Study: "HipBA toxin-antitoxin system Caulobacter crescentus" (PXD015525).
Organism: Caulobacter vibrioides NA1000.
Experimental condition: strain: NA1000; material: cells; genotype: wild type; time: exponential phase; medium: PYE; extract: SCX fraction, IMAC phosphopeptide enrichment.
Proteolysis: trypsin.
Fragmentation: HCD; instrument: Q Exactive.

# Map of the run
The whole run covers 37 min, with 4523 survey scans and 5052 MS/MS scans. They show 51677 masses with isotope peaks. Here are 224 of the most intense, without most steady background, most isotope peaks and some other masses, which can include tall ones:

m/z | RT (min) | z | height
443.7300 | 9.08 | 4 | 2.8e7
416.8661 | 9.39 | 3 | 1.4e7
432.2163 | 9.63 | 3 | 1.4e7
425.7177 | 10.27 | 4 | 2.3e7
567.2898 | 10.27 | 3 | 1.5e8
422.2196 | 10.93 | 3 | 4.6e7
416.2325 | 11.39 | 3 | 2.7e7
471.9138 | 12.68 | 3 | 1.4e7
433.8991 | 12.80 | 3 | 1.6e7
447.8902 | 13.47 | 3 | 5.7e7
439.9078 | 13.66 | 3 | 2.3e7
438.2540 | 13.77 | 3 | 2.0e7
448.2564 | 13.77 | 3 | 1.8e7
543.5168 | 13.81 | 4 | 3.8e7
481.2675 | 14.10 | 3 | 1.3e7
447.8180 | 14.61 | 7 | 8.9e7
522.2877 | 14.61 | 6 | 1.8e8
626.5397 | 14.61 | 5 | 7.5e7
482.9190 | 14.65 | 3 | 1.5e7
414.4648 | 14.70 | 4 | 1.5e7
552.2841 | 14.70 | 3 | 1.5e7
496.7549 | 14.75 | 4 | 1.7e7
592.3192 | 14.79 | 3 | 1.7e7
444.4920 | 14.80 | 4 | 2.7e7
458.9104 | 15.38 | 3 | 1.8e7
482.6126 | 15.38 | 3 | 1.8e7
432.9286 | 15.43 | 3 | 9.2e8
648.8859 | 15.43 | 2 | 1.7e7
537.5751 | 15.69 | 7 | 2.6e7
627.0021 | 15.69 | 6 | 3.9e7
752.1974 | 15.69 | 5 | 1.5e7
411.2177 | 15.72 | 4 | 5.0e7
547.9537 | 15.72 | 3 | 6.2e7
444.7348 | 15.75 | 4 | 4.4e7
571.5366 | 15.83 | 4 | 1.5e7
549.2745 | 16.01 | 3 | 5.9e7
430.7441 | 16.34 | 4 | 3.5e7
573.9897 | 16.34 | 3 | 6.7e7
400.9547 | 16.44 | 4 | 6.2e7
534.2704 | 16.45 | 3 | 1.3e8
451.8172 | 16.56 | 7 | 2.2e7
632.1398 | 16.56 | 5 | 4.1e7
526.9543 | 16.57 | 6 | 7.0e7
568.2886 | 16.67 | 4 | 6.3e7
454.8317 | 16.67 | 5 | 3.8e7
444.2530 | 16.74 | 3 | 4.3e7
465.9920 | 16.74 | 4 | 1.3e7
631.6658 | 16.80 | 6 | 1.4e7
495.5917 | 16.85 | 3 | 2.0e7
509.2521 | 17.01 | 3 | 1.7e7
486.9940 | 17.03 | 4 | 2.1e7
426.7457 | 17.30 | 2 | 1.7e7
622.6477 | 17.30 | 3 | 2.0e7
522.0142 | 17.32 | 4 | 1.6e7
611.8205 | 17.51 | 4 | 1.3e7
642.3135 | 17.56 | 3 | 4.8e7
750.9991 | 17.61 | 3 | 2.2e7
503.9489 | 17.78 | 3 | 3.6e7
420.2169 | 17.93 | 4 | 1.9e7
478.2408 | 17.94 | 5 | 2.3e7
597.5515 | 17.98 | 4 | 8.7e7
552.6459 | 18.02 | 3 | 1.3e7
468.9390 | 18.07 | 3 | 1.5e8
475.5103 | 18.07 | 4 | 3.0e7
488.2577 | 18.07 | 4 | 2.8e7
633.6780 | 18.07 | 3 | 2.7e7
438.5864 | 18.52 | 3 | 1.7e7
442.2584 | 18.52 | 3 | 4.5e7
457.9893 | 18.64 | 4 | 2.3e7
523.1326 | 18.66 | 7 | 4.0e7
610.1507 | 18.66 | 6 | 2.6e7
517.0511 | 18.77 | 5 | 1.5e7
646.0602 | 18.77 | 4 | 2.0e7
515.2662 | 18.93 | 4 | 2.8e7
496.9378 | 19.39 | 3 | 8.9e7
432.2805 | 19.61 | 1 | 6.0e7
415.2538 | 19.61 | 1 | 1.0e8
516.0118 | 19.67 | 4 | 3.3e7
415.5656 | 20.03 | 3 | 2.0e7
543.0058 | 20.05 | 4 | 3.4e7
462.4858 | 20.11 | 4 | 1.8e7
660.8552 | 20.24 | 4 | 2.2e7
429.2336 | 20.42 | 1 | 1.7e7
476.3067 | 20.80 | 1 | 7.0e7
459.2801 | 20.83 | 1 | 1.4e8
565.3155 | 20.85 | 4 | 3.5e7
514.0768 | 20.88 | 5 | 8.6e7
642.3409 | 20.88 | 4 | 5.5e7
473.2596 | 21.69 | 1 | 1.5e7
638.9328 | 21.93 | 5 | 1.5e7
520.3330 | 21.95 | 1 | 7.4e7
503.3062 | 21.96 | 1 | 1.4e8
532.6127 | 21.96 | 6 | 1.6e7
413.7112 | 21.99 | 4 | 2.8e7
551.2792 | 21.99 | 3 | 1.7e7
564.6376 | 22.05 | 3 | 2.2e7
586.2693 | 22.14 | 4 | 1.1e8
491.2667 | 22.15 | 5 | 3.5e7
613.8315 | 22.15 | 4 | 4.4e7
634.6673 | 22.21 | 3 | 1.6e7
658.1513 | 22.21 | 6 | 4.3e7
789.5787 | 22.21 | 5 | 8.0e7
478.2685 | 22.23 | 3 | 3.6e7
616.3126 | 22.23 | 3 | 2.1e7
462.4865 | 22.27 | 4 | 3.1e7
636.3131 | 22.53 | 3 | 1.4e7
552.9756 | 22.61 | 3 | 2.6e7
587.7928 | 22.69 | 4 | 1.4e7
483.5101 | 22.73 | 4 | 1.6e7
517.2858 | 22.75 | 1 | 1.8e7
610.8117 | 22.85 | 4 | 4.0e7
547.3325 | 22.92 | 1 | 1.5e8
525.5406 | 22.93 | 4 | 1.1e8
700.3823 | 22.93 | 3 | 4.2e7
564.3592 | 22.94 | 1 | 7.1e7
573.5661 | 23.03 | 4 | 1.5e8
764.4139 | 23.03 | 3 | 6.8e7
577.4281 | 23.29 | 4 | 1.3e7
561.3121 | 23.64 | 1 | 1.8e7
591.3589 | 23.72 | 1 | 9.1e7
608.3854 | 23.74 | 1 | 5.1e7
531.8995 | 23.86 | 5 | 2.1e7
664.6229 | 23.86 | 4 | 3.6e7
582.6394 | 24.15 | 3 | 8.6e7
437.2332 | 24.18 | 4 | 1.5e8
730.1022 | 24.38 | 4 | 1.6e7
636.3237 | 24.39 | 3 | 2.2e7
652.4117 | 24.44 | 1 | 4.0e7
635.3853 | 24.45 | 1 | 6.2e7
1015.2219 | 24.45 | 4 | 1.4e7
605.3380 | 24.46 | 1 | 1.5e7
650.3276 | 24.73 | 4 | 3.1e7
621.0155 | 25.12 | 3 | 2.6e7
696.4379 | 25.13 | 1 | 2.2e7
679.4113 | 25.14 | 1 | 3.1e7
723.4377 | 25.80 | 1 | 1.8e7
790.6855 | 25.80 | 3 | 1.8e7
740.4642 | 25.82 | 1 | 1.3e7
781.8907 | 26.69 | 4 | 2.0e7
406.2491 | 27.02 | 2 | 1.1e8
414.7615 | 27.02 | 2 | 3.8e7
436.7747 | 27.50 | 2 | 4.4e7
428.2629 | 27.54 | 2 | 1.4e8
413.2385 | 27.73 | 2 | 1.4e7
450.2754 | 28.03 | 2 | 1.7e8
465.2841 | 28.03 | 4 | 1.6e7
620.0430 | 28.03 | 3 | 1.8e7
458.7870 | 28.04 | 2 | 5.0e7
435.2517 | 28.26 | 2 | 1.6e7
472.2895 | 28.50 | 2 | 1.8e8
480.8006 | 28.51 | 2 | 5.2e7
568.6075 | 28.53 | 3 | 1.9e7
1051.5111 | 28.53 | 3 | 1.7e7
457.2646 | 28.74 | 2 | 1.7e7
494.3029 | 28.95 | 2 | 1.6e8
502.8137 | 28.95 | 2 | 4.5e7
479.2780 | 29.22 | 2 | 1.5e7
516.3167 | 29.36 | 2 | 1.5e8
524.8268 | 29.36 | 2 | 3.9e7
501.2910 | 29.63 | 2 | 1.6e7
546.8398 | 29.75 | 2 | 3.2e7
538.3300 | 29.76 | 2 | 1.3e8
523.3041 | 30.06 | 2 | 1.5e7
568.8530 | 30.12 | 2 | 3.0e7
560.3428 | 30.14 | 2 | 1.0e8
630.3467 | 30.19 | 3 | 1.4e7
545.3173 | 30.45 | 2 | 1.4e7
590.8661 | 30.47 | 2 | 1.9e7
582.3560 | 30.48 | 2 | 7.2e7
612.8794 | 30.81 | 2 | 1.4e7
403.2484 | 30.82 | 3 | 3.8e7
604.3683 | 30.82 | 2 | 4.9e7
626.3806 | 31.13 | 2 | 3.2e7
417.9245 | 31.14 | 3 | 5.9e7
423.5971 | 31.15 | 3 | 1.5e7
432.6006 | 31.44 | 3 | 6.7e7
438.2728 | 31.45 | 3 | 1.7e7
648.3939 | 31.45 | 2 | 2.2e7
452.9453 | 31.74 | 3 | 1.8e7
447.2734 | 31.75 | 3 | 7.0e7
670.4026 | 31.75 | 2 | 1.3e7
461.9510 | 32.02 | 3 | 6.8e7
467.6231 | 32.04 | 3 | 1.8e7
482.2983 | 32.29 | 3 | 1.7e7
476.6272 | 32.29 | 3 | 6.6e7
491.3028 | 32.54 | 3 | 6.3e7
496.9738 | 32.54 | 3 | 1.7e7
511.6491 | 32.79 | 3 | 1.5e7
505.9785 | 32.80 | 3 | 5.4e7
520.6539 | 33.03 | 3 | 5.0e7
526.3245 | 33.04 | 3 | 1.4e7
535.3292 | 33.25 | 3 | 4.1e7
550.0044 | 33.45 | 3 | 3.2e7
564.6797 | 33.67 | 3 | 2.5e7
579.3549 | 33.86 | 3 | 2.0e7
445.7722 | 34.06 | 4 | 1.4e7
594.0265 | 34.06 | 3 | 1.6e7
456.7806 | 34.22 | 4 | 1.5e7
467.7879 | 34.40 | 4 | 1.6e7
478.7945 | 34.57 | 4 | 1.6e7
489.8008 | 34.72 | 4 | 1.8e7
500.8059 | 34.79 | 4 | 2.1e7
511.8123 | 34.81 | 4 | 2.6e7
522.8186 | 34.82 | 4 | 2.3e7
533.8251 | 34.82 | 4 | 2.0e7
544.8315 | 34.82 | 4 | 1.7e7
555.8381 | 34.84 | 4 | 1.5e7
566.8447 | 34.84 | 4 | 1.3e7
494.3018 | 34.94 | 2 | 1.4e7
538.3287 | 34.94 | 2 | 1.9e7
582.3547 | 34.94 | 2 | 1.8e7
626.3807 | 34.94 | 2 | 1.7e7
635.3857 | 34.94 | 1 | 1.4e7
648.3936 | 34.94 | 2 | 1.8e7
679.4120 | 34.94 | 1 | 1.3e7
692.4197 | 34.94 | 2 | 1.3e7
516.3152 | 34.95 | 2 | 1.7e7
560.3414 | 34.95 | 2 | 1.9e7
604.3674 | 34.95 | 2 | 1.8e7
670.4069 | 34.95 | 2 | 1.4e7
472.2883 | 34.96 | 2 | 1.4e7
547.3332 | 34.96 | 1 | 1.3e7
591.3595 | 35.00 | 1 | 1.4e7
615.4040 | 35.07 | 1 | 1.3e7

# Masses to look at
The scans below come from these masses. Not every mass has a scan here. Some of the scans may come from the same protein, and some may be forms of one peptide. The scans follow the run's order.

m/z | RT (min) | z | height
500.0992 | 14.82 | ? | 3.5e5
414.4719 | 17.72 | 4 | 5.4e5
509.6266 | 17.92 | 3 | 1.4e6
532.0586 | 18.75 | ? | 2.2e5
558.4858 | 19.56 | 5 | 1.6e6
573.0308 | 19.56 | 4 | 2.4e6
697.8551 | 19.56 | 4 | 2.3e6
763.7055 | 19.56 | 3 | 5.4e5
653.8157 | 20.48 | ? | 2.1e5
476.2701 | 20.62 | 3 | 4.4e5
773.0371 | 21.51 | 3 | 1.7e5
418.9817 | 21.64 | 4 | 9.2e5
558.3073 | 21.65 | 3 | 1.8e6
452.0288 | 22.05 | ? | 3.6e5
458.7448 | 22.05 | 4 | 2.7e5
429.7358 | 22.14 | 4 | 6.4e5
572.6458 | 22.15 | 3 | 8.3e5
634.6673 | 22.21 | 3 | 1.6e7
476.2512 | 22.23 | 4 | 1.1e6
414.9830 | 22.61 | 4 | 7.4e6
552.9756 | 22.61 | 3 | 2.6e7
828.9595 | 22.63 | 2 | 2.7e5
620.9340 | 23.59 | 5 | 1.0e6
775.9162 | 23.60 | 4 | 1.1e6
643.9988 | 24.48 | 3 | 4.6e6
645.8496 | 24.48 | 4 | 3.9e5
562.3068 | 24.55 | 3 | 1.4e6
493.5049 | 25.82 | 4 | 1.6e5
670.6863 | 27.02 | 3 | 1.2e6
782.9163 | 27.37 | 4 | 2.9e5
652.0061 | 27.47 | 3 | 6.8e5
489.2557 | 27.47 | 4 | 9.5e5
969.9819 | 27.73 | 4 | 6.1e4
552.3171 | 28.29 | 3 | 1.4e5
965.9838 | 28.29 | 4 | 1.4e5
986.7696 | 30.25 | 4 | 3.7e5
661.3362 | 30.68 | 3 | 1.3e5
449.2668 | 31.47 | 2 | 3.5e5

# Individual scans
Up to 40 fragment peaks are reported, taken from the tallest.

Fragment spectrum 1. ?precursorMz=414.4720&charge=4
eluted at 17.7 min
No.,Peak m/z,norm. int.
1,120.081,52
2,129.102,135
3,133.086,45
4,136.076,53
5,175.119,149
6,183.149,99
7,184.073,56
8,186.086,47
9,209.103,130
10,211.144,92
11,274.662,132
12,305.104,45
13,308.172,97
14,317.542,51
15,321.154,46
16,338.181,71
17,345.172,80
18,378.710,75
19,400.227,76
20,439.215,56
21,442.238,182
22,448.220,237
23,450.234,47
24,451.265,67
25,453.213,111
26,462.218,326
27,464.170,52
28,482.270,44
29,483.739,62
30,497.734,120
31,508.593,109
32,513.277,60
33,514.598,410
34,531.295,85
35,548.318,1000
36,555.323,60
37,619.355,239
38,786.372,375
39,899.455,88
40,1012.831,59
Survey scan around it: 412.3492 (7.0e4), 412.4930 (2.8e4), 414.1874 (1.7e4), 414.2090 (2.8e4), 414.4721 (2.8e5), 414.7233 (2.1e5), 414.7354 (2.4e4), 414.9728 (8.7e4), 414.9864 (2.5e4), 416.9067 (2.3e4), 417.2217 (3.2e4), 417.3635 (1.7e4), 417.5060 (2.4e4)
ID: IGRLDATGDHAPLYR
P(correct): 0.99
What each peak is: y4 548.318 | y14+++ 514.598 | y5 619.355 | internal GRLD 442.238 | y1 175.119 | y4++ 274.662 | internal HA 209.103 | internal PL-CO 183.149 | internal PL 211.144 | b9 899.455 | y4-NH3 531.295 | y6++ 378.710 | y2 338.181 | y3 451.265 | b5 555.323 | Y immonium 136.076 | b9++ 450.234 | y2-NH3 321.154

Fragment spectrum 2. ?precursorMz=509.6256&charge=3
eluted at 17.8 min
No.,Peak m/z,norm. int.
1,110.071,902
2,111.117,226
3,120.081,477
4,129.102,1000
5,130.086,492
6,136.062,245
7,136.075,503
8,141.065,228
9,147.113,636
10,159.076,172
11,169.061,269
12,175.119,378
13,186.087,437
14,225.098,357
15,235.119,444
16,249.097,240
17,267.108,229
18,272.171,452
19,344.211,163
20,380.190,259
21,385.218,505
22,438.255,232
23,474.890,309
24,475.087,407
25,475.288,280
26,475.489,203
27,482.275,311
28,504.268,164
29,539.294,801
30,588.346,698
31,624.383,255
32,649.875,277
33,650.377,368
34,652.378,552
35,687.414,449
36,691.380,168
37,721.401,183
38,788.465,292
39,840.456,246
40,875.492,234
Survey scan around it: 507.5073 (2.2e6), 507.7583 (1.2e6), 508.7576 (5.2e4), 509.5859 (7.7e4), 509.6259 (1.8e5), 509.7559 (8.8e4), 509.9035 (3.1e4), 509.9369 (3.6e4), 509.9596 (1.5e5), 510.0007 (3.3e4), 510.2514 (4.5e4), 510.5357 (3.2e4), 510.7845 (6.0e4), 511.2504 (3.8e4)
ID: LRDPGLSTVGRLDK
P(correct): 0.99
What each peak is: y1-H2O 129.102 | b5 539.294 | y5 588.346 | y1 147.113 | b6 652.378 | b3 385.218 | y1-NH3 130.086 | y6 687.414 | b4 482.275 | y7 788.465 | a6 624.383 | b8 840.456 | y8 875.492 | y8++ 438.255 | b7-H2O 721.401 | y6++ 344.211

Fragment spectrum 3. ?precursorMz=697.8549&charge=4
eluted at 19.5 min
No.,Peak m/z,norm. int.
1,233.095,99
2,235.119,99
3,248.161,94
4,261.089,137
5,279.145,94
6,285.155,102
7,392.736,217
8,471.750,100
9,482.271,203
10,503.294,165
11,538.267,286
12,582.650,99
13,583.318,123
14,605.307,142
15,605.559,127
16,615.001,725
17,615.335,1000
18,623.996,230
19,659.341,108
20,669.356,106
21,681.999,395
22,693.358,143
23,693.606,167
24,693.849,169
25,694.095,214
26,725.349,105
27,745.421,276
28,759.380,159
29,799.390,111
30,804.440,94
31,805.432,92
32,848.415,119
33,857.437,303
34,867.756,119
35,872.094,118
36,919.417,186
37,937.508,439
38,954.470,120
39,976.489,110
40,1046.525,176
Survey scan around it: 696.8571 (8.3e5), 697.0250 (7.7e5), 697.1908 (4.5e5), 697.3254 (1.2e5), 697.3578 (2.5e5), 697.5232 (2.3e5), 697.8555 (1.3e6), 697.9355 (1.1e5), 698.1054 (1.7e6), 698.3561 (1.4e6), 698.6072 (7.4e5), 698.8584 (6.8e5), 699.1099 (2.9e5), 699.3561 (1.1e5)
ID: GLAENRYDRPVAETERADEIGSIAR
P(correct): 0.90
What each peak is: b18+++ 681.999 | y16++ 857.437 | b9++ 538.267 | y7 745.421 | y17+++ 623.996 | b8 919.417 | prec-NH3++++ 693.606 | y5 503.294 | y14++ 759.380 | prec-H2O++++ 693.358 | b23+++ 848.415 | b24+++ 872.094 | y12++ 659.341

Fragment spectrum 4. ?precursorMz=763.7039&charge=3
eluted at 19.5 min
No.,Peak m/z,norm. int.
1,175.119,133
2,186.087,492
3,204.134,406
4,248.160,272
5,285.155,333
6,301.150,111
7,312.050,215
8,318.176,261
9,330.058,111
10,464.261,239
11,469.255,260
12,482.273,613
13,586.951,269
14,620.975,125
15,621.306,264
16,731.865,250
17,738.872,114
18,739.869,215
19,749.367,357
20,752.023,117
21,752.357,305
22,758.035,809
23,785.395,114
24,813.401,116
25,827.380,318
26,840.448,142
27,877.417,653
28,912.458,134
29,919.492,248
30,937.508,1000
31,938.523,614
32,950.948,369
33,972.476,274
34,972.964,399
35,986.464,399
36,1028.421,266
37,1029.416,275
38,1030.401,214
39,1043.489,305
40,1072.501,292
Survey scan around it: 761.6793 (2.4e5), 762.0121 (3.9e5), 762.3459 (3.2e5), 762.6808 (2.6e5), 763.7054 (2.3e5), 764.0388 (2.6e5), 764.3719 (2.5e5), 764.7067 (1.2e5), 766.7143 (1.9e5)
ID: NRGWTPDRVPTSEAGEFANGK
P(correct): 0.90
What each peak is: prec-NH3+++ 758.035 | b16++ 877.417 | y2 204.134 | y18-NH3++ 972.964 | b18++ 986.464 | b17++ 950.948 | b7 827.380 | b19++ 1043.489 | y3 318.176 | y14++ 731.865 | y3-NH3 301.150

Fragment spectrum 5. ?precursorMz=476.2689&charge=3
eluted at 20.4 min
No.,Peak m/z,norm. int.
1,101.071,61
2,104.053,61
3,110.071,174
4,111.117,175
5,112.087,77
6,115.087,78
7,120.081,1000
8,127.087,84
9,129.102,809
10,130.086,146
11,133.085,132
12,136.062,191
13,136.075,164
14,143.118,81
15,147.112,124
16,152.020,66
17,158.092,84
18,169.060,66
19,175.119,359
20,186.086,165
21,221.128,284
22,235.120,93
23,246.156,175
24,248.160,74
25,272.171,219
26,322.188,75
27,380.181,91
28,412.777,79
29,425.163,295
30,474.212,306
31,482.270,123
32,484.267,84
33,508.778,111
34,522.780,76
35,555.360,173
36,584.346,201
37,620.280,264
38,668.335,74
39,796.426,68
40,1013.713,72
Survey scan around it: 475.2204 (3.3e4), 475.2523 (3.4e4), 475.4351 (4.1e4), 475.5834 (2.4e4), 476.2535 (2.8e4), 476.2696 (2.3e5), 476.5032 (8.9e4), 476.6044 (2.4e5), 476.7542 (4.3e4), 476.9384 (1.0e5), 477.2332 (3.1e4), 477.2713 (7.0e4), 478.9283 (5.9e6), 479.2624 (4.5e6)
ID: AMRDERLPLIGR
P(correct): 0.90
What each peak is: y1 175.119 | b4 474.212 | y5 555.360 | b6++ 380.181 | y1-NH3 158.092 | y7++ 412.777 | R-NH3 immonium 112.087 | M immonium 104.053

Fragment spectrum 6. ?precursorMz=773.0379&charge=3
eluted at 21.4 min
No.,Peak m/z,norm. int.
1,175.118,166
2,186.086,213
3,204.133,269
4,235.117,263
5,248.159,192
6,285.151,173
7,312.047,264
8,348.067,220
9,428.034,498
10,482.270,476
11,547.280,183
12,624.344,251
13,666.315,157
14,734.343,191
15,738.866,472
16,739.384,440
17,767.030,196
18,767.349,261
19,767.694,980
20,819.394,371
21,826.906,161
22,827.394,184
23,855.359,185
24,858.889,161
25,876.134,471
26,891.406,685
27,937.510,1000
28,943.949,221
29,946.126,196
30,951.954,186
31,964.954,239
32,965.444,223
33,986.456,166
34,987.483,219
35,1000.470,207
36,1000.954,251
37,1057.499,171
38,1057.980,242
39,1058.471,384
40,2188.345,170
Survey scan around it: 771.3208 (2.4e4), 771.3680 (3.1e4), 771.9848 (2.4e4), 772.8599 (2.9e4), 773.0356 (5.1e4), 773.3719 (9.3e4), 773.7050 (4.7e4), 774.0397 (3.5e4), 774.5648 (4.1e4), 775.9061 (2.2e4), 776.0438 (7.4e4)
ID: unidentified

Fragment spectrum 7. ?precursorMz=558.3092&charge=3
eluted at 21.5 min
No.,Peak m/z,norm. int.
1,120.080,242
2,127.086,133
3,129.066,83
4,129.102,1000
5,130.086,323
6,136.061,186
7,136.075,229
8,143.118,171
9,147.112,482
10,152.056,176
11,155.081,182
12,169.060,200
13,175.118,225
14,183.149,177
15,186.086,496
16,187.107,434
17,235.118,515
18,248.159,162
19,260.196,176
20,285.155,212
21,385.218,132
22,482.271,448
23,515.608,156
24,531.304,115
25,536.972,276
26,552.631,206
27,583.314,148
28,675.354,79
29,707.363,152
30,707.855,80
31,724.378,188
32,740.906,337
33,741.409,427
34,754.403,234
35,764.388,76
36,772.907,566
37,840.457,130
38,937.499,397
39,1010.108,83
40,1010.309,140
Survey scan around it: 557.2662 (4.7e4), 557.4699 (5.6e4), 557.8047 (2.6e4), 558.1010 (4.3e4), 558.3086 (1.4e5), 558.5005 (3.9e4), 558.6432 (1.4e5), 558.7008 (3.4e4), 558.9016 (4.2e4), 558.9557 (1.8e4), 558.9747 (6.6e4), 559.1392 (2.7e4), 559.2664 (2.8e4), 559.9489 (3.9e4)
ID: KPGM[Oxidation]SRDDLLGINLK
P(correct): 0.90
What each peak is: y1-H2O 129.102 | y14++ 772.907 | y1 147.112 | y14-CH4SO++ 13C 741.409 | y14-CH4SO++ 740.906 | y1-NH3 130.086 | prec-CH4SO+++ 536.972 | internal GIN 285.155 | prec-NH3+++ 552.631 | y13++ 724.378 | y2 260.196 | y14+++ 515.608 | b13++ 707.363 | y14-NH3++ 764.388

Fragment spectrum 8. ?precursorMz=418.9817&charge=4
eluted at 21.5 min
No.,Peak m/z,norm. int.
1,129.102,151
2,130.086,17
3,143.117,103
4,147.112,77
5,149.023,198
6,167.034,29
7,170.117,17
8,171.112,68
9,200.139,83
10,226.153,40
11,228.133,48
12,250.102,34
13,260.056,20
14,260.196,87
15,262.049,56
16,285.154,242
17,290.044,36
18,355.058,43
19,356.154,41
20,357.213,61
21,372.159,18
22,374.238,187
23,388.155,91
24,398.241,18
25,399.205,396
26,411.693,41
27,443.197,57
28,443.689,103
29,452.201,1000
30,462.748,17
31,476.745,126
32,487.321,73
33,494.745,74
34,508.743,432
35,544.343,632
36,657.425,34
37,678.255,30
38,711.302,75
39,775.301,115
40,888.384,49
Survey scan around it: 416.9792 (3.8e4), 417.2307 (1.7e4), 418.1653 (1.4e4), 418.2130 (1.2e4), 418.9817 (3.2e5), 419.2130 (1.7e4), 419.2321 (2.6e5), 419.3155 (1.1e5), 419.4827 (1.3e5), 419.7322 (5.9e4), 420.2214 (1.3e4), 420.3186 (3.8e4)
ID: KPGM[Oxidation]SRDDLLGINLK
P(correct): 0.99
What each peak is: b8++ 452.201 | y5 544.343 | b9++ 508.743 | internal GIN 285.154 | y3 374.238 | y1-H2O 129.102 | internal LG-CO 143.117 | b8-NH3++ 443.689 | y2 260.196 | internal IN-CO 200.139 | y1 147.112 | y4 487.321 | internal LG 171.112 | y3-NH3 357.213 | b8-H2O++ 443.197 | internal IN 228.133 | b2 226.153 | y6 657.425 | internal LGIN 398.241 | y1-NH3 130.086

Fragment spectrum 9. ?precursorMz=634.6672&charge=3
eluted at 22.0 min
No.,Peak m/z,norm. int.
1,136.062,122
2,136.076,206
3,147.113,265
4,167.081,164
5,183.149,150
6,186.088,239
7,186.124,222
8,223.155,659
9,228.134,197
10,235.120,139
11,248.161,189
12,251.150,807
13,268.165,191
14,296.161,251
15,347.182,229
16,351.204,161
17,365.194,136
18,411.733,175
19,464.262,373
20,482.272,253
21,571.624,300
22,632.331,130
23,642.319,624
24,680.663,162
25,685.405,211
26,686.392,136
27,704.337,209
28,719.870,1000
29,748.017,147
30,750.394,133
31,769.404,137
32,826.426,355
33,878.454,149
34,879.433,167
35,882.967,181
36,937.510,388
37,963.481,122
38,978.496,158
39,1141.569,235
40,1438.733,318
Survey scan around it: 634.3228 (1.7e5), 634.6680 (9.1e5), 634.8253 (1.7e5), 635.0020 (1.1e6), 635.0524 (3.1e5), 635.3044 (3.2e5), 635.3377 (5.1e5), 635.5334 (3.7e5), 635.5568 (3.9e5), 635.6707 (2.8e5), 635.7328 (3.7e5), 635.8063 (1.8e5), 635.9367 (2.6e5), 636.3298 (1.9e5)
ID: HLNVPSIYVEREGGGFK
P(correct): 0.99
What each peak is: y13++ 719.870 | b2 251.150 | a2 223.155 | b4 464.262 | y15++ 826.426 | y13 1438.733 | y1 147.113 | y10 1141.569 | b3-H2O 347.182 | Y immonium 136.076 | internal LN 228.134 | y16++ 882.967 | y8 879.433 | y3 351.204 | y9 978.496 | y14++ 769.404 | b3 365.194 | y7 750.394

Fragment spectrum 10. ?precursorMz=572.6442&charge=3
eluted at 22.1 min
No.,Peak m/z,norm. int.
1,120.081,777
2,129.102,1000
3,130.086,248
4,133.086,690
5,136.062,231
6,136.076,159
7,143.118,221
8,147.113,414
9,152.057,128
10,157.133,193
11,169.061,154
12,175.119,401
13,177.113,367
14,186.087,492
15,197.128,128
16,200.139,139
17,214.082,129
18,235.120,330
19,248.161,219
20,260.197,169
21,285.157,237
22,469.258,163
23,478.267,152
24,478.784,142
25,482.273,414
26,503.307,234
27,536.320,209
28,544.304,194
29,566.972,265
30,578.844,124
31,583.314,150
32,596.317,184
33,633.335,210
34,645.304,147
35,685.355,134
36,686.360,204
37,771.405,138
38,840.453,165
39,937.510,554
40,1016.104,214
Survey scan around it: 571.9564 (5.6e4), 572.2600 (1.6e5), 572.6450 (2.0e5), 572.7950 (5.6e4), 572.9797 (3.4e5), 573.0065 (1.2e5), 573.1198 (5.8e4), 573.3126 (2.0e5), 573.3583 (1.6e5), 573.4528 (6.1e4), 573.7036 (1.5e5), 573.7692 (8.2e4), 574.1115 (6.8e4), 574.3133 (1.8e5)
ID: REMIDRLTELNVAR
P(correct): 0.60
Competing matches: another sequence or form (0.40)
What each peak is: y1 175.119 | prec-NH3+++ 566.972 | y9++ 536.320 | b11++ 686.360 | b5 645.304 | b13++ 771.405

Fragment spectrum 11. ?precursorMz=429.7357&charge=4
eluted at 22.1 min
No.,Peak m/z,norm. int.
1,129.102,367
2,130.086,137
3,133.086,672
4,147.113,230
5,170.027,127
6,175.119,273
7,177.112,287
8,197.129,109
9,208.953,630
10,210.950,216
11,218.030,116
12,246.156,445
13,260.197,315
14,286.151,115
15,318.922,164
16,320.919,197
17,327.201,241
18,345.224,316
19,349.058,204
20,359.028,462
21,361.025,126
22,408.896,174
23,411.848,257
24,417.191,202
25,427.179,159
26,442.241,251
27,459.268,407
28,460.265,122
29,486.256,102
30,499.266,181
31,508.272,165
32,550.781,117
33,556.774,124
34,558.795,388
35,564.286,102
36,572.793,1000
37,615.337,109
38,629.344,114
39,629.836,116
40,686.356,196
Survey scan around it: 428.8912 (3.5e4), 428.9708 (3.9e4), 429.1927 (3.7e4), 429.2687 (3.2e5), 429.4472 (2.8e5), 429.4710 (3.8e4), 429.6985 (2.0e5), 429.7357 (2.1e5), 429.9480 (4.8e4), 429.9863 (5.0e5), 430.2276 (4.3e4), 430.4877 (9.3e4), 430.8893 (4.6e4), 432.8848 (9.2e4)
ID: REMIDRLTELNVAR
P(correct): 0.99
What each peak is: b9++ 572.793 | y2 246.156 | y4 459.268 | y3 345.224 | y1 175.119 | y4-NH3 442.241 | internal LNV 327.201 | b3 417.191 | b11++ 686.356 | b8-H2O++ 499.266 | b8++ 508.272 | b2 286.151

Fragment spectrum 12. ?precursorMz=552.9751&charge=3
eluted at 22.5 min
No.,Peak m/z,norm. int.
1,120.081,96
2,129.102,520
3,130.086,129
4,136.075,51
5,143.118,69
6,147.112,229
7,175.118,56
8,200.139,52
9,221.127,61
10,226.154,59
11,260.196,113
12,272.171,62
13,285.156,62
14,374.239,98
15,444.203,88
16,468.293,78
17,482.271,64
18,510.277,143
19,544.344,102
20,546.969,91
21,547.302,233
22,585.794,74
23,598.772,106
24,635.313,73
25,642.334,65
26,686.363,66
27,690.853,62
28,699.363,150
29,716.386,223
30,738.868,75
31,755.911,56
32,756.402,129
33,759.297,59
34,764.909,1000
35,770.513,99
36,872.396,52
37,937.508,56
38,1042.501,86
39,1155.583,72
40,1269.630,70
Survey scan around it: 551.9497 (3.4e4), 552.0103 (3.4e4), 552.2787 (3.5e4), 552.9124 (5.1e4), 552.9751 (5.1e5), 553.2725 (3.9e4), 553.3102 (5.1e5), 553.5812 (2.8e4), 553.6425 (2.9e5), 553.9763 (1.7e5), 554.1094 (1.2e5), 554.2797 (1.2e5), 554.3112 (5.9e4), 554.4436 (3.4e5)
Relative to scan 8, the neutral mass is about 15.99 Da lighter. Recurring here: scan 8's b2, y1, y2, y3 and y5. Moved by the same mass, divided by the ion's charge: that scan's b8++ to 444.203.
ID: KPGMSRDDLLGINLK
P(correct): 0.99
What each peak is: y14++ 764.909 | y1-H2O 129.102 | prec-NH3+++ 547.302 | y1 147.112 | y13++ 716.386 | b13++ 699.363 | y14+++ 510.277 | y14-NH3++ 756.402 | y1-NH3 130.086 | y2 260.196 | y5 544.344 | y7 770.513 | y3 374.239 | prec-H2O+++ 546.969 | b8++ 444.203 | b11++ 585.794 | b12++ 642.334 | b13-NH3++ 690.853 | internal GIN 285.156 | b2 226.154 | b14++ 755.911

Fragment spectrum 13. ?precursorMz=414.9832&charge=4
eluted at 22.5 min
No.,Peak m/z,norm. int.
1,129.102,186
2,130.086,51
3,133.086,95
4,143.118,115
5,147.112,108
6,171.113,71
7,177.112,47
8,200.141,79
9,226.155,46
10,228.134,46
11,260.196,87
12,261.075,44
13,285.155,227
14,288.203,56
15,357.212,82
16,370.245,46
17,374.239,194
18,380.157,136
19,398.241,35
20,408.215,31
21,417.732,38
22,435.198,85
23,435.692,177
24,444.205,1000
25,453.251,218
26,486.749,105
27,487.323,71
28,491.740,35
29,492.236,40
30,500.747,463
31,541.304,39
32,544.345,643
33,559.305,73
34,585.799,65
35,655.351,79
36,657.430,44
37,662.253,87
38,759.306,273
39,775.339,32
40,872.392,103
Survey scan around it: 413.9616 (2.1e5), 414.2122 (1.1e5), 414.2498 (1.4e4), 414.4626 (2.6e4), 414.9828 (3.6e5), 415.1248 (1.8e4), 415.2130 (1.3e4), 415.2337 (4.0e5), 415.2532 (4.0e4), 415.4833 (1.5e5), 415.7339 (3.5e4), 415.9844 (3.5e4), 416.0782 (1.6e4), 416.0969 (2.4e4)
Same neutral mass as scan 12, in a different charge state and at about the same time. Shared peaks include scan 12's b2, b8++, b11++, y1, y2, y3 and y5.
ID: KPGMSRDDLLGINLK
P(correct): 0.99
What each peak is: b8++ 444.205 | y5 544.345 | b9++ 500.747 | internal GIN 285.155 | y3 374.239 | y1-H2O 129.102 | b8-NH3++ 435.692 | internal LG-CO 143.118 | y1 147.112 | b3-H2O++ 133.086 | y2 260.196 | b8-H2O++ 435.198 | y3-NH3 357.212 | internal IN-CO 200.141 | y4 487.323 | internal LG 171.113 | b11++ 585.799 | y1-NH3 130.086 | b2 226.155 | internal IN 228.134 | y6 657.430 | b9-NH3++ 492.236 | b9-H2O++ 491.740 | internal LGIN 398.241

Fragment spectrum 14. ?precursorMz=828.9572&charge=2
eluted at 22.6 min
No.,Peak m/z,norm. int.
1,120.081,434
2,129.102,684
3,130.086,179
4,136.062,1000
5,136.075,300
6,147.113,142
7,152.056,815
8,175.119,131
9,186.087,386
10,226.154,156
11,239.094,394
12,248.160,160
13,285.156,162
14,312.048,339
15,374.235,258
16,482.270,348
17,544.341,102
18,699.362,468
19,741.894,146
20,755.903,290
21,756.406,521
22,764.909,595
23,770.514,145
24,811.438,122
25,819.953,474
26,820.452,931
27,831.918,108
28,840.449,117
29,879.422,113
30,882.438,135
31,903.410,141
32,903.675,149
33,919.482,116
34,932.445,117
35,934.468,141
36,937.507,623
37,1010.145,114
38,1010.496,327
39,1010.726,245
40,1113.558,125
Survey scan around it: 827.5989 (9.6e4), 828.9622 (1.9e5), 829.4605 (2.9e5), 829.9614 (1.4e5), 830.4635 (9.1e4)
The same neutral mass as scan 12, at another charge and at about the same time. Recurring here: that scan's b2, b13++, b14++, y1, y3, y5, y7 and y14++.
ID: KPGMSRDDLLGINLK
P(correct): 0.99
What each peak is: prec-NH3++ 820.452 | y1-H2O 129.102 | y14++ 764.909 | b14++ 13C 756.406 | prec-H2O++ 819.953 | b13++ 699.362 | b14++ 755.903 | y3 374.235 | y1-NH3 130.086 | internal GIN 285.156 | b2 226.154 | y7 770.514 | y1 147.113 | b10 1113.558 | y5 544.341

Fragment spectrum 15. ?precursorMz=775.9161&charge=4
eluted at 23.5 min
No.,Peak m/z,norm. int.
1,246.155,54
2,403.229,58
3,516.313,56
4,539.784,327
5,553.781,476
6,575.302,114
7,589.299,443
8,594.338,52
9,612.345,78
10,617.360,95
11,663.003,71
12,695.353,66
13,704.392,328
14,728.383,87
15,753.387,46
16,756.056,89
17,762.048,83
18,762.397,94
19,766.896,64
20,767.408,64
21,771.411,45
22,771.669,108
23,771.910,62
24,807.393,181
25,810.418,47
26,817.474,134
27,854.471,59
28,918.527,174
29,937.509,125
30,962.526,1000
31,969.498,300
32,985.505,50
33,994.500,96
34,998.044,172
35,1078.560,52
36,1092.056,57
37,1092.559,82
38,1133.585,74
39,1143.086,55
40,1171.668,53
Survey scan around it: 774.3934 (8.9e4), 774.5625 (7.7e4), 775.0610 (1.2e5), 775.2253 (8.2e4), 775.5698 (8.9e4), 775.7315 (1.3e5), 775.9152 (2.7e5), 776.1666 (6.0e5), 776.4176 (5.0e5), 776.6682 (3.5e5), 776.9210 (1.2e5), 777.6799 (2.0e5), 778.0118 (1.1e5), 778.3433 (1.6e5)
ID: IVDRELQDHAPAVRAEEGPVTLSTLVER
P(correct): 0.90
What each peak is: y18++ 962.526 | b9++ 553.781 | b10++ 589.299 | y6 704.392 | b8 969.498 | y8 918.527 | y19++ 998.044 | y7 817.474 | prec-H2O++++ 13C 771.669 | y5 617.360 | b20+++ 728.383 | b20++ 13C 1092.559 | b21-H2O++ 1133.585 | b18+++ 663.003 | b19+++ 695.353 | b7 854.471 | y3 403.229 | b20++ 1092.056 | y4 516.313 | y11 1171.668 | prec-H2O++++ 771.411

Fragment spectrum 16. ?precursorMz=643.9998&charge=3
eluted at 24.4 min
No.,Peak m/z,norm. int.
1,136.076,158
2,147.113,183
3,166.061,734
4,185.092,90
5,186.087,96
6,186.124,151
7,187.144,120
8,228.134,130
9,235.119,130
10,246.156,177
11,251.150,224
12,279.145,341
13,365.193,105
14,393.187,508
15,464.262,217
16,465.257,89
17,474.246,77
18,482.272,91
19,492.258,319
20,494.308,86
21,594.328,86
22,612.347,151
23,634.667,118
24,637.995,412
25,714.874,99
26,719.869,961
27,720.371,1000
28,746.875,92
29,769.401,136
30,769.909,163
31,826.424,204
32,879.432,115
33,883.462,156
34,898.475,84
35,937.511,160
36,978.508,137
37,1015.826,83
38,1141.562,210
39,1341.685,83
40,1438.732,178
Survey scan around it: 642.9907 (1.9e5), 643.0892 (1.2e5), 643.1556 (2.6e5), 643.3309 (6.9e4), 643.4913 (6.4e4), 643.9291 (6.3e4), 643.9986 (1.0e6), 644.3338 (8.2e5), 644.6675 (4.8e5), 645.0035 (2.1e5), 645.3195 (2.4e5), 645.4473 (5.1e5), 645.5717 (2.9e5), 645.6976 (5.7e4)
Relative to scan 9, the neutral mass is about 28.00 Da heavier. Shared peaks include that scan's y1, y8, y9, y10, y13, y13++, y14++ and y15++. Moved by the same mass: scan 9's b2 to 279.145, b3 to 393.187, b4 to 492.258.
ID: [Formyl]-HLNVPSIYVEREGGGFK
P(correct): 0.90
What each peak is: y13++ 13C 720.371 | y13++ 719.869 | b1 166.061 | b3 393.187 | prec-H2O+++ 637.995 | b2 279.145 | b4 492.258 | a2 251.150 | a4 464.262 | y10 1141.562 | y15++ 826.424 | y1 147.113 | y13 1438.732 | y14++ 13C 769.909 | Y immonium 136.076 | y9 978.508 | y14++ 769.401 | internal LN 228.134 | y8 879.432 | a3 365.193 | internal PS 185.092 | y12 1341.685 | b4-H2O 474.246

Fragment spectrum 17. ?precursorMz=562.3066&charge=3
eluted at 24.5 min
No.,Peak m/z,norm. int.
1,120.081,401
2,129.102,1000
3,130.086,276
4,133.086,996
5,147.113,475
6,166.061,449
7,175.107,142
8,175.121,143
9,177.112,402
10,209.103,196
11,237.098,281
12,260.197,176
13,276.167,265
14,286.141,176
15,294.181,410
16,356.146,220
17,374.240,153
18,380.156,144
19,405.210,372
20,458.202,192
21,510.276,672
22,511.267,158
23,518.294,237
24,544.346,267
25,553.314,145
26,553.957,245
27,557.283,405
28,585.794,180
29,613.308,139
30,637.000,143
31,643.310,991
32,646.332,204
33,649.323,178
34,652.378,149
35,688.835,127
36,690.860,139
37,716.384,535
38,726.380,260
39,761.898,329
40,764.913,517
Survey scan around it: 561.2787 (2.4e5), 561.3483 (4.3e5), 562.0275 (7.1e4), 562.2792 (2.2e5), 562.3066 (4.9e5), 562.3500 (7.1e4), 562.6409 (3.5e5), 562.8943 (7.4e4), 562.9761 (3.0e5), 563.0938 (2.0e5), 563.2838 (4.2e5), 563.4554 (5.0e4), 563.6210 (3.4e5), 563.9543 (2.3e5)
Against scan 13, this peptide measures about 27.99 Da heavier. Recurring here: that scan's y1, y2, y3 and y5. Shifted by that mass, divided by the ion's charge: that scan's b8++ to 458.202.
ID: [Formyl]-KPGMSRDDLLGINLK
P(correct): 0.80
Competing matches: K[Formyl]PGMSRDDLLGINLK (0.05)
What each peak is (first sequence): a1 129.102 | y14+++ 510.276 | y13++ 716.384 | y14++ 764.913 | y1 147.113 | y1-NH3 130.086 | y5 544.346 | b8++ 458.202 | y2 260.197 | y3 374.240

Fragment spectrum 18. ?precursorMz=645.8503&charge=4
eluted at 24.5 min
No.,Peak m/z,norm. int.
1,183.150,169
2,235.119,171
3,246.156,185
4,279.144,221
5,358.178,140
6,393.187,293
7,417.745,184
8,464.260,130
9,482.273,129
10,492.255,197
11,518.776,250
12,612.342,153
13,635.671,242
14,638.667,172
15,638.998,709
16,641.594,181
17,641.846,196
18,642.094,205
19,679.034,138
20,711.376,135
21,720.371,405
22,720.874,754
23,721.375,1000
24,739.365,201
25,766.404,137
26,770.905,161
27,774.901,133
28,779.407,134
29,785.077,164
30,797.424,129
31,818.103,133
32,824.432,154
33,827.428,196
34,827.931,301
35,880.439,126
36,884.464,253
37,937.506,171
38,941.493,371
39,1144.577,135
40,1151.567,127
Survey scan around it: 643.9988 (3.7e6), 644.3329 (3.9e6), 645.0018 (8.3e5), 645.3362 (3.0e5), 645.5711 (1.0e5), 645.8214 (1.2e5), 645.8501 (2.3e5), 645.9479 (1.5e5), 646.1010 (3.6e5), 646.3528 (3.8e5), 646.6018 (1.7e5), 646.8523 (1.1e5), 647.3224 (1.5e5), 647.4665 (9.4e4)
ID: KVETLQPHVQAVVDSDFERALAK
P(correct): 0.90
What each peak is: y17++ 941.493 | y16-NH3++ 884.464 | y9++ 518.776 | prec-NH3++++ 13C2 642.094 | prec-NH3++++ 13C 641.846 | y7++ 417.745 | prec-NH3++++ 641.594 | y21+++ 785.077 | y15++ 824.432 | y22+++ 818.103 | y14++ 774.901 | y10 1151.567

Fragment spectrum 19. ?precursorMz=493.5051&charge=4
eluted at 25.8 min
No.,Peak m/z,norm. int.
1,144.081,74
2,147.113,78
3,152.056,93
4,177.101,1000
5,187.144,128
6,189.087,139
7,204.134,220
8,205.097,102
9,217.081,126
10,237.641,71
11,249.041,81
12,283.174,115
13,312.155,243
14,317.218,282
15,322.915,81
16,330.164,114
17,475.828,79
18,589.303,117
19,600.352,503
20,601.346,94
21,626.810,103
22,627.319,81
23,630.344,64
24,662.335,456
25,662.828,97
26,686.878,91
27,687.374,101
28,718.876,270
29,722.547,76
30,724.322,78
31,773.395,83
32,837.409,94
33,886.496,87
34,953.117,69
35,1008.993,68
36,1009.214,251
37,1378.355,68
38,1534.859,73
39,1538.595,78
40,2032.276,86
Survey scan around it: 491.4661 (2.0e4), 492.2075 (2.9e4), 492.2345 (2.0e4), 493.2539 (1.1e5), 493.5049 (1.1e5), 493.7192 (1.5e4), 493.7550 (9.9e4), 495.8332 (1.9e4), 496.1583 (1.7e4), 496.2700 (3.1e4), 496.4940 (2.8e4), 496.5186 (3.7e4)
ID: GFDTLLAHRPM[Oxidation]DPWLGK via the M+1 peak
P(correct): 0.98
What each peak is: a2 177.101 | y5 600.352 | y11++ 662.335 | y3 317.218 | y12++ 718.876 | internal DTL-H2O 312.155 | y2 204.134 | internal DT-CO 189.087 | internal DT 217.081 | y15+++ 589.303 | internal DTL 330.164 | y10++ 626.810 | b2 205.097 | y12-CH4SO++ 13C 687.374 | y12-CH4SO++ 686.878 | y1 147.113

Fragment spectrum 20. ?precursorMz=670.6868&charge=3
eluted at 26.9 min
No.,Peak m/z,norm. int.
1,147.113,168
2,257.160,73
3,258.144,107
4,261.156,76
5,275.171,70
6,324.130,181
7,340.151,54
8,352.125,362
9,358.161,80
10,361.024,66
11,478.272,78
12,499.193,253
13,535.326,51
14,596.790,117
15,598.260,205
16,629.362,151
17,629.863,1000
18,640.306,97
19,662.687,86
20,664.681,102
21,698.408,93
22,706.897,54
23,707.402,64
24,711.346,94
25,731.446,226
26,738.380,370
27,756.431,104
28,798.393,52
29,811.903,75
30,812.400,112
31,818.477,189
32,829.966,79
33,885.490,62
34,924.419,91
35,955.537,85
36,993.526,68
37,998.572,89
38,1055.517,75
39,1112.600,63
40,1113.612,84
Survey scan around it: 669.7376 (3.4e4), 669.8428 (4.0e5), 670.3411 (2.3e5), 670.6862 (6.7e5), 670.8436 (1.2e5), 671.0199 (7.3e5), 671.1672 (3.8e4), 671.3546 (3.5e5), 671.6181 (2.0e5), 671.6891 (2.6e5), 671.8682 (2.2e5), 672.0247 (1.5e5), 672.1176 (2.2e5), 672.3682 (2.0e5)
ID: [Formyl]-EGHFVLSSGLHSPVFLQK
P(correct): 0.85
Competing matches: another sequence or form (0.15)
What each peak is: b3 352.125 | b4 499.193 | y6 731.446 | b5 598.260 | y7 818.477 | a3 324.130 | y1 147.113 | b11++ 596.790 | b15++ 13C 812.400 | y2-NH3 258.144 | y14++ 756.431 | prec-H2O+++ 664.681 | b12++ 640.306 | b6 711.346 | b9-H2O 924.419 | y8 955.537 | y15++ 829.966 | y8++ 478.272 | b15++ 811.903 | b10 1055.517 | y2-H2O 257.160 | y2 275.171 | y13++ 13C 707.402 | y13++ 706.897 | y4 535.326

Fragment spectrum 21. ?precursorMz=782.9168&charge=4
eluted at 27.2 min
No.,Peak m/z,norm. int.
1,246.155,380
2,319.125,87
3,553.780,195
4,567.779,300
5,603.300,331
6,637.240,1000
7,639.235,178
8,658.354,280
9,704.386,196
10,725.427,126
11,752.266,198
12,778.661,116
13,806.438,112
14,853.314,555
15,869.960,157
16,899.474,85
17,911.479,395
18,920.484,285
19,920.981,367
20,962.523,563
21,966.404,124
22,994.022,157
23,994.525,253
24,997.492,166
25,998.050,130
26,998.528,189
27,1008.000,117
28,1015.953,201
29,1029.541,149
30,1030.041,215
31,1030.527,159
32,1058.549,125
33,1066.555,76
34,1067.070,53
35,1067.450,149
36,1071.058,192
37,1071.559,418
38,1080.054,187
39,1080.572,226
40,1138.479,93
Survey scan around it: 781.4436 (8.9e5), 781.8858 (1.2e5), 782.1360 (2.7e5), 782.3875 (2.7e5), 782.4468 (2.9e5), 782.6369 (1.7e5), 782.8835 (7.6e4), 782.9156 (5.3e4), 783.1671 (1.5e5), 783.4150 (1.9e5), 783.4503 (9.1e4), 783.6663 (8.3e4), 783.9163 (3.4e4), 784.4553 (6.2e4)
ID: no peptide assigned

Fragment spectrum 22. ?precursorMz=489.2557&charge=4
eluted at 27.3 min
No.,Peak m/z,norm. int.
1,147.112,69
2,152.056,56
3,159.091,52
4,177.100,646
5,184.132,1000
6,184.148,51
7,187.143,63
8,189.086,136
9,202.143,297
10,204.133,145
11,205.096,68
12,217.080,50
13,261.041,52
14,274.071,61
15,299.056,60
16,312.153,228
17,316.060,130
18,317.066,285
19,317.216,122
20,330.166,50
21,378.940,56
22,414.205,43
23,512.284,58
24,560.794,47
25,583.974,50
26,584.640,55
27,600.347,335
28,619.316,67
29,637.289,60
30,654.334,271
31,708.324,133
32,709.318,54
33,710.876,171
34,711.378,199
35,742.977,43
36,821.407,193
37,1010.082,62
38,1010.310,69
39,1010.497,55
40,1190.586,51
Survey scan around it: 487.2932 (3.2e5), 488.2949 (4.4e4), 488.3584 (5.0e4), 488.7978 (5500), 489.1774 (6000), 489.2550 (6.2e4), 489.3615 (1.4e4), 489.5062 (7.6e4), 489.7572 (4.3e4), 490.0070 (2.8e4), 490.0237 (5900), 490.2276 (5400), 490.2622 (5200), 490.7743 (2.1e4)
ID: GFDTLLAHRPMDPWLGK
P(correct): 0.90
What each peak is: a2 177.100 | y5 600.347 | y11++ 654.334 | internal DTL-H2O 312.153 | y12++ 13C 711.378 | y12++ 710.876 | y2 204.133 | y3 317.216 | y1 147.112 | b2 205.096 | W immonium 159.091 | internal DTL 330.166 | y15+++ 583.974

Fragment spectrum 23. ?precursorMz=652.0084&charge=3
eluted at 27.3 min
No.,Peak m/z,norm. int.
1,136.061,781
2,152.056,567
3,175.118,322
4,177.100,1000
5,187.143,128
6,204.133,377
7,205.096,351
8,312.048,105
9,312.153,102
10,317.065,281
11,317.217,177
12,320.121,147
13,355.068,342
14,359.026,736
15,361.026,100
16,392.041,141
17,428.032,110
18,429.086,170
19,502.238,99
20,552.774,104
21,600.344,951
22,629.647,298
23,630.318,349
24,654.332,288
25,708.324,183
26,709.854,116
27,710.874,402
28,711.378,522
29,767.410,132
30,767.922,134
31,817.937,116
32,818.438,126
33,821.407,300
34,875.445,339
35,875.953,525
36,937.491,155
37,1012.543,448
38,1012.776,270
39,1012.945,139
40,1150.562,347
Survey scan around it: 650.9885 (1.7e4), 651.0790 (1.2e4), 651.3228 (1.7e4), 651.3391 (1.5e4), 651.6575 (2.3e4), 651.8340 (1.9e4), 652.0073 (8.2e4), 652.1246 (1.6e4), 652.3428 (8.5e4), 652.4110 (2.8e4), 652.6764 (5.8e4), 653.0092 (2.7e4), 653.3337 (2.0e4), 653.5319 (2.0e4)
Same neutral mass as scan 22, at another charge and at about the same time. The peaks in common include that scan's b2, y2, y3, y5, y11++ and y12++.
ID: GFDTLLAHRPMDPWLGK
P(correct): 0.99
What each peak is: a2 177.100 | y5 600.344 | y15++ 13C 875.953 | y12++ 13C 711.378 | y12++ 710.874 | y2 204.133 | b2 205.096 | y15++ 875.445 | y11++ 654.332 | y3 317.217 | b3 320.121 | y13++ 767.410 | y14++ 13C 818.438 | y14++ 817.937

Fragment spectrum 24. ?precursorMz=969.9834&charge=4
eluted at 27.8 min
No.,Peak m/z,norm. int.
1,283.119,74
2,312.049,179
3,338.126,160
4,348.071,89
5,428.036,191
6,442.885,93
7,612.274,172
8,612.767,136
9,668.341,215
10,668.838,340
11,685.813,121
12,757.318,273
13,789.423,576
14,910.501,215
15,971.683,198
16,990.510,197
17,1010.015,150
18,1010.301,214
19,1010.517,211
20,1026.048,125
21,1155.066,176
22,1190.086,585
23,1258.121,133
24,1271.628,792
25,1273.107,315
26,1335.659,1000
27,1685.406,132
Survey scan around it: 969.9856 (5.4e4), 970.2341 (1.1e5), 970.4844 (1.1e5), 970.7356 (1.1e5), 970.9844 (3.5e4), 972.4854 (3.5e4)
ID: LM[Oxidation]DDRTPSYQFVPIRVTGTNAYPTFSNPANFNVK
P(correct): 0.60
Competing matches: another sequence or form (0.40)
What each peak is: y12 1335.659 | b22++ 1271.628 | b21++ 1190.086 | y7 789.423 | y12++ 13C 668.838 | y12++ 668.341 | b17-NH3++ 13C 1010.517 | y9 990.510 | b10++ 612.274 | b17-NH3++ 1010.015 | b11++ 685.813

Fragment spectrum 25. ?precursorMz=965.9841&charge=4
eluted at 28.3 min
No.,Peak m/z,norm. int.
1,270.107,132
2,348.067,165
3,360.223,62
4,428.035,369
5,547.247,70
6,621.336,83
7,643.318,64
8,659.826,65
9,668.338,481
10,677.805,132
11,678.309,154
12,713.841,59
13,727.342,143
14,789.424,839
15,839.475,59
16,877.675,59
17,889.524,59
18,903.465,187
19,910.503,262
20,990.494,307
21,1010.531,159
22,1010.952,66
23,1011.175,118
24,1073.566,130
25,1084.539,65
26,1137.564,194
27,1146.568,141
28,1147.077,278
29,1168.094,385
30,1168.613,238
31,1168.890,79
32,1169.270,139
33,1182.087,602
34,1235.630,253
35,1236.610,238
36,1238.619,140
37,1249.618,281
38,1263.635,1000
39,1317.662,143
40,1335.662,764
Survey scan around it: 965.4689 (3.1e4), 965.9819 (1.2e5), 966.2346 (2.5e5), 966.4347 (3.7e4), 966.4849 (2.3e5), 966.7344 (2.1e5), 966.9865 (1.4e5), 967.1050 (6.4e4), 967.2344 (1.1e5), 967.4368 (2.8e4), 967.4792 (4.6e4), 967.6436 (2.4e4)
ID: LMDDRTPSYQFVPIRVTGTNAYPTFSNPANFNVK
P(correct): 0.90
What each peak is: b22++ 1263.635 | y7 789.424 | y12 1335.662 | b21++ 1182.087 | y12++ 668.338 | y9 990.494 | y21-H2O++ 1147.077 | y10 1137.564 | y8 903.465 | b17++ 1010.531 | b11++ 13C 678.309 | b12++ 727.342 | y12-H2O 1317.662 | b20++ 1146.568 | y11 1238.619 | b11++ 677.805 | y5 621.336 | internal PTFSN 547.247 | y12-NH3++ 659.826 | internal PANFNV 643.318 | y3 360.223

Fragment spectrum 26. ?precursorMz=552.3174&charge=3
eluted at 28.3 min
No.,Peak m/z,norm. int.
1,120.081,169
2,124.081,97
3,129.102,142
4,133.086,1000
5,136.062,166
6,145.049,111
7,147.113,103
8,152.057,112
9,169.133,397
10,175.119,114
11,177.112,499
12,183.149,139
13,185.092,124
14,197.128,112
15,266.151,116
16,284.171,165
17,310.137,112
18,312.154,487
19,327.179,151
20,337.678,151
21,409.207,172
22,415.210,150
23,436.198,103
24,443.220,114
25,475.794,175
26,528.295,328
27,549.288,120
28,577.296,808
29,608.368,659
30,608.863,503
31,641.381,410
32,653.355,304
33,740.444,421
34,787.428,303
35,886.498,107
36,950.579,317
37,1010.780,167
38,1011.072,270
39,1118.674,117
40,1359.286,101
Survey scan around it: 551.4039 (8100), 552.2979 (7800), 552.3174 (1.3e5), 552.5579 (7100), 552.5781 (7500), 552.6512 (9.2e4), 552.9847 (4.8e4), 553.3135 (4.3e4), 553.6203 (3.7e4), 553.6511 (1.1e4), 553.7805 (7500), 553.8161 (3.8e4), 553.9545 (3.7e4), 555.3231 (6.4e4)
ID: GAPVDPPAPLVLIMHK
P(correct): 0.99
What each peak is: internal PVDPPA 577.296 | y11++ 608.368 | internal PVD 312.154 | y6 740.444 | y5 641.381 | y4 528.295 | y8 950.579 | y8++ 475.794 | internal PVDP 409.207 | y2 284.171 | y3 415.210 | y1-H2O 129.102 | y10 1118.674 | internal PPA 266.151 | internal DPP 310.137 | y1 147.113

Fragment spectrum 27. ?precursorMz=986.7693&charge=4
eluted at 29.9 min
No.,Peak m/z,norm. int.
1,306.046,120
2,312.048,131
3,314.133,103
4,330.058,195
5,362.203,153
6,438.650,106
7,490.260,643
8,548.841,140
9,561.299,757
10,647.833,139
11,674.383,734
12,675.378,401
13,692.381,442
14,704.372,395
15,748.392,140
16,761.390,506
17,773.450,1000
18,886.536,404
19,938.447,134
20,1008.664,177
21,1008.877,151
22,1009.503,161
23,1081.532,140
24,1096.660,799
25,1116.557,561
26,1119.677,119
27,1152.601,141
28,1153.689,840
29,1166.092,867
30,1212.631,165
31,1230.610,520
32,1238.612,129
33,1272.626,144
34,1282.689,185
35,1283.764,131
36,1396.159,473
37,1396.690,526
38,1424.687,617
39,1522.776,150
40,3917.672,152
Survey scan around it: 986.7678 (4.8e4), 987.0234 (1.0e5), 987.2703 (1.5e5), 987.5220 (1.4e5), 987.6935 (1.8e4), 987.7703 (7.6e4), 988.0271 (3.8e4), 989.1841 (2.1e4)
ID: ARPPAGAAPGYLDGLNPEQREAVETTEGPLLVLAGAGTGK
P(correct): 0.90
What each peak is: y9 773.450 | b23++ 1166.092 | y13 1153.689 | y12 1096.660 | y7 561.299 | y8 674.383 | y6 490.260 | b28++ 1424.687 | b22++ 1116.557 | b24++ 1230.610 | b16++ 761.390 | b27++ 1396.159 | b8 692.381 | y10 886.536 | b15++ 704.372 | b11 1009.503 | y4 362.203 | b25-NH3++ 1272.626 | y12++ 548.841 | b14++ 647.833

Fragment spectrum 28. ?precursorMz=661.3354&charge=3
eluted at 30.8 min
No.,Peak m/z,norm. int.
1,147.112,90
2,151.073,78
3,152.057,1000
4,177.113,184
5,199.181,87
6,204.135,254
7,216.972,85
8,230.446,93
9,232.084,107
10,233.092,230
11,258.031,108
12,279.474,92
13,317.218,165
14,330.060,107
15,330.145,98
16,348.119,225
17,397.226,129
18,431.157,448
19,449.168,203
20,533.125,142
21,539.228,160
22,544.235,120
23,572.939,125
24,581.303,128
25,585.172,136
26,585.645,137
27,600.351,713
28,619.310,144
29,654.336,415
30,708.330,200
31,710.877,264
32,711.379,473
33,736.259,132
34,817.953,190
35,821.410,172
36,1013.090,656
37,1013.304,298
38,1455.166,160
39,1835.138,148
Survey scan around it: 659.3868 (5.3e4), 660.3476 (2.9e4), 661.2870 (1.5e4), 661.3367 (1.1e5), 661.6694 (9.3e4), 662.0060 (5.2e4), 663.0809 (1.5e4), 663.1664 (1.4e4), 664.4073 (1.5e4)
Against scan 23, this peptide measures about 27.98 Da heavier. The peaks in common include scan 23's y2, y3, y5, y11++, y12++ and y14++.
ID: [Formyl]-GFDTLLAHRPMDPWLGK
P(correct): 0.90
What each peak is: y5 600.351 | b4-H2O 431.157 | y11++ 654.336 | y12++ 710.877 | y2 204.135 | b2 233.092 | b3 348.119 | b4 449.168 | y14++ 817.953 | y3 317.218 | internal PWL 397.226 | b5-H2O 544.235 | y1 147.112

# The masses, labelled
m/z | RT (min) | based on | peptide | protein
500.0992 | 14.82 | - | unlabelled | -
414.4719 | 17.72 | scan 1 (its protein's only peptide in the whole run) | IGRLDATGDHAPLYR | GntR-family transcriptional regulator (A0A0H3C5X5) (rests on one peptide)
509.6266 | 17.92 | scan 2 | LRDPGLSTVGRLDK | Pseudouridine synthase (A0A0H3C9F0)
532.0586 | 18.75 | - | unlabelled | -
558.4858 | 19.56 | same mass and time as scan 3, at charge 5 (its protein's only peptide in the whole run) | GLAENRYDRPVAETERADEIGSIAR | Methyl-accepting chemotaxis protein (A0A0H3CDH1) (rests on one peptide)
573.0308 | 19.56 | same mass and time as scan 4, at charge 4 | NRGWTPDRVPTSEAGEFANGK | uvrD
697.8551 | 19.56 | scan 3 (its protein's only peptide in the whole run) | GLAENRYDRPVAETERADEIGSIAR | Methyl-accepting chemotaxis protein (A0A0H3CDH1) (rests on one peptide)
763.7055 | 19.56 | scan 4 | NRGWTPDRVPTSEAGEFANGK | uvrD
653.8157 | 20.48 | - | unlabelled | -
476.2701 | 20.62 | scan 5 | AMRDERLPLIGR | ntrC
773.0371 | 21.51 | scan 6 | unlabelled | -
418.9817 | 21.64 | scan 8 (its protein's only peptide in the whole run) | KPGM[Oxidation]SRDDLLGINLK | mdh (rests on one peptide)
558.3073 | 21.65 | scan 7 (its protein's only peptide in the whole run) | KPGM[Oxidation]SRDDLLGINLK | mdh (rests on one peptide)
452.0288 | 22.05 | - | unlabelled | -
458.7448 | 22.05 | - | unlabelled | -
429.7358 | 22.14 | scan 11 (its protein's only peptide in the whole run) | REMIDRLTELNVAR | Carbonic anhydrase (A0A0H3CC78) (rests on one peptide)
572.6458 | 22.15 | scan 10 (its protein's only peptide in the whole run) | REMIDRLTELNVAR (uncertain) | Carbonic anhydrase (A0A0H3CC78), if the peptide is right (rests on one peptide)
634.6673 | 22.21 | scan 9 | HLNVPSIYVEREGGGFK | pyrE
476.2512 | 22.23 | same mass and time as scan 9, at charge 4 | HLNVPSIYVEREGGGFK | pyrE
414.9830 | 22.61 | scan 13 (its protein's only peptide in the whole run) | KPGMSRDDLLGINLK | mdh (rests on one peptide)
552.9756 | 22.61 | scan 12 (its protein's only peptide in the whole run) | KPGMSRDDLLGINLK | mdh (rests on one peptide)
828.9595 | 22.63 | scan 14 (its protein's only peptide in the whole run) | KPGMSRDDLLGINLK | mdh (rests on one peptide)
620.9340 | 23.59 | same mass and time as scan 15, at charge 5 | IVDRELQDHAPAVRAEEGPVTLSTLVER | ntrC
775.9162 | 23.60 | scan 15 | IVDRELQDHAPAVRAEEGPVTLSTLVER | ntrC
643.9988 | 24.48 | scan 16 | [Formyl]-HLNVPSIYVEREGGGFK | pyrE
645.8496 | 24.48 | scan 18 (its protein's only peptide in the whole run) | KVETLQPHVQAVVDSDFERALAK | Amidase family protein (A0A0H3C7T1) (rests on one peptide)
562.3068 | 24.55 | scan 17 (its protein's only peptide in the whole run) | [Formyl]-KPGMSRDDLLGINLK (site uncertain) | mdh (rests on one peptide)
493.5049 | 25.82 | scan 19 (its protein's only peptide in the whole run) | GFDTLLAHRPM[Oxidation]DPWLGK via the M+1 peak | Dihydroorotase (A0A0H3CAV9) (rests on one peptide)
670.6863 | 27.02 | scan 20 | [Formyl]-EGHFVLSSGLHSPVFLQK | pyrE
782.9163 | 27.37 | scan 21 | unlabelled | -
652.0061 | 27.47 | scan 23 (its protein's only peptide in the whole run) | GFDTLLAHRPMDPWLGK | Dihydroorotase (A0A0H3CAV9) (rests on one peptide)
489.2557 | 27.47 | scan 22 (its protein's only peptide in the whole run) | GFDTLLAHRPMDPWLGK | Dihydroorotase (A0A0H3CAV9) (rests on one peptide)
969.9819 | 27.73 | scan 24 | LM[Oxidation]DDRTPSYQFVPIRVTGTNAYPTFSNPANFNVK (uncertain) | TonB-dependent receptor (A0A0H3CB68), if the peptide is right
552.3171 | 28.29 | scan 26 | GAPVDPPAPLVLIMHK | Pseudouridine synthase (A0A0H3C9F0)
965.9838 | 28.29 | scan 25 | LMDDRTPSYQFVPIRVTGTNAYPTFSNPANFNVK | TonB-dependent receptor (A0A0H3CB68)
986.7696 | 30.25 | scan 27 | ARPPAGAAPGYLDGLNPEQREAVETTEGPLLVLAGAGTGK | uvrD
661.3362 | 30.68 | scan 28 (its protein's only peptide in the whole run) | [Formyl]-GFDTLLAHRPMDPWLGK | Dihydroorotase (A0A0H3CAV9) (rests on one peptide)
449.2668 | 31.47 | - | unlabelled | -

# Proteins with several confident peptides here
- Scans 2 and 26: 2 peptides of Pseudouridine synthase (CCNA_01915, A0A0H3C9F0). These scans cover residues 61-76 and 101-114 of its 246 residues.
- Scans 4 and 27: 2 peptides of DNA 3'-5' helicase (uvrD, A0A0H3C7U0). These scans cover residues 29-68 and 185-205 of its 805 residues.
- Scans 5 and 15: 2 peptides of DNA-binding transcriptional regulator NtrC (ntrC, A0A0H3C8A1). These scans cover residues 136-147 and 374-401 of its 473 residues.
- Scans 9, 16 and 20: 2 peptides of Orotate phosphoribosyltransferase (pyrE, B8H621). These scans cover residues 18-35 and 83-99 of its 194 residues.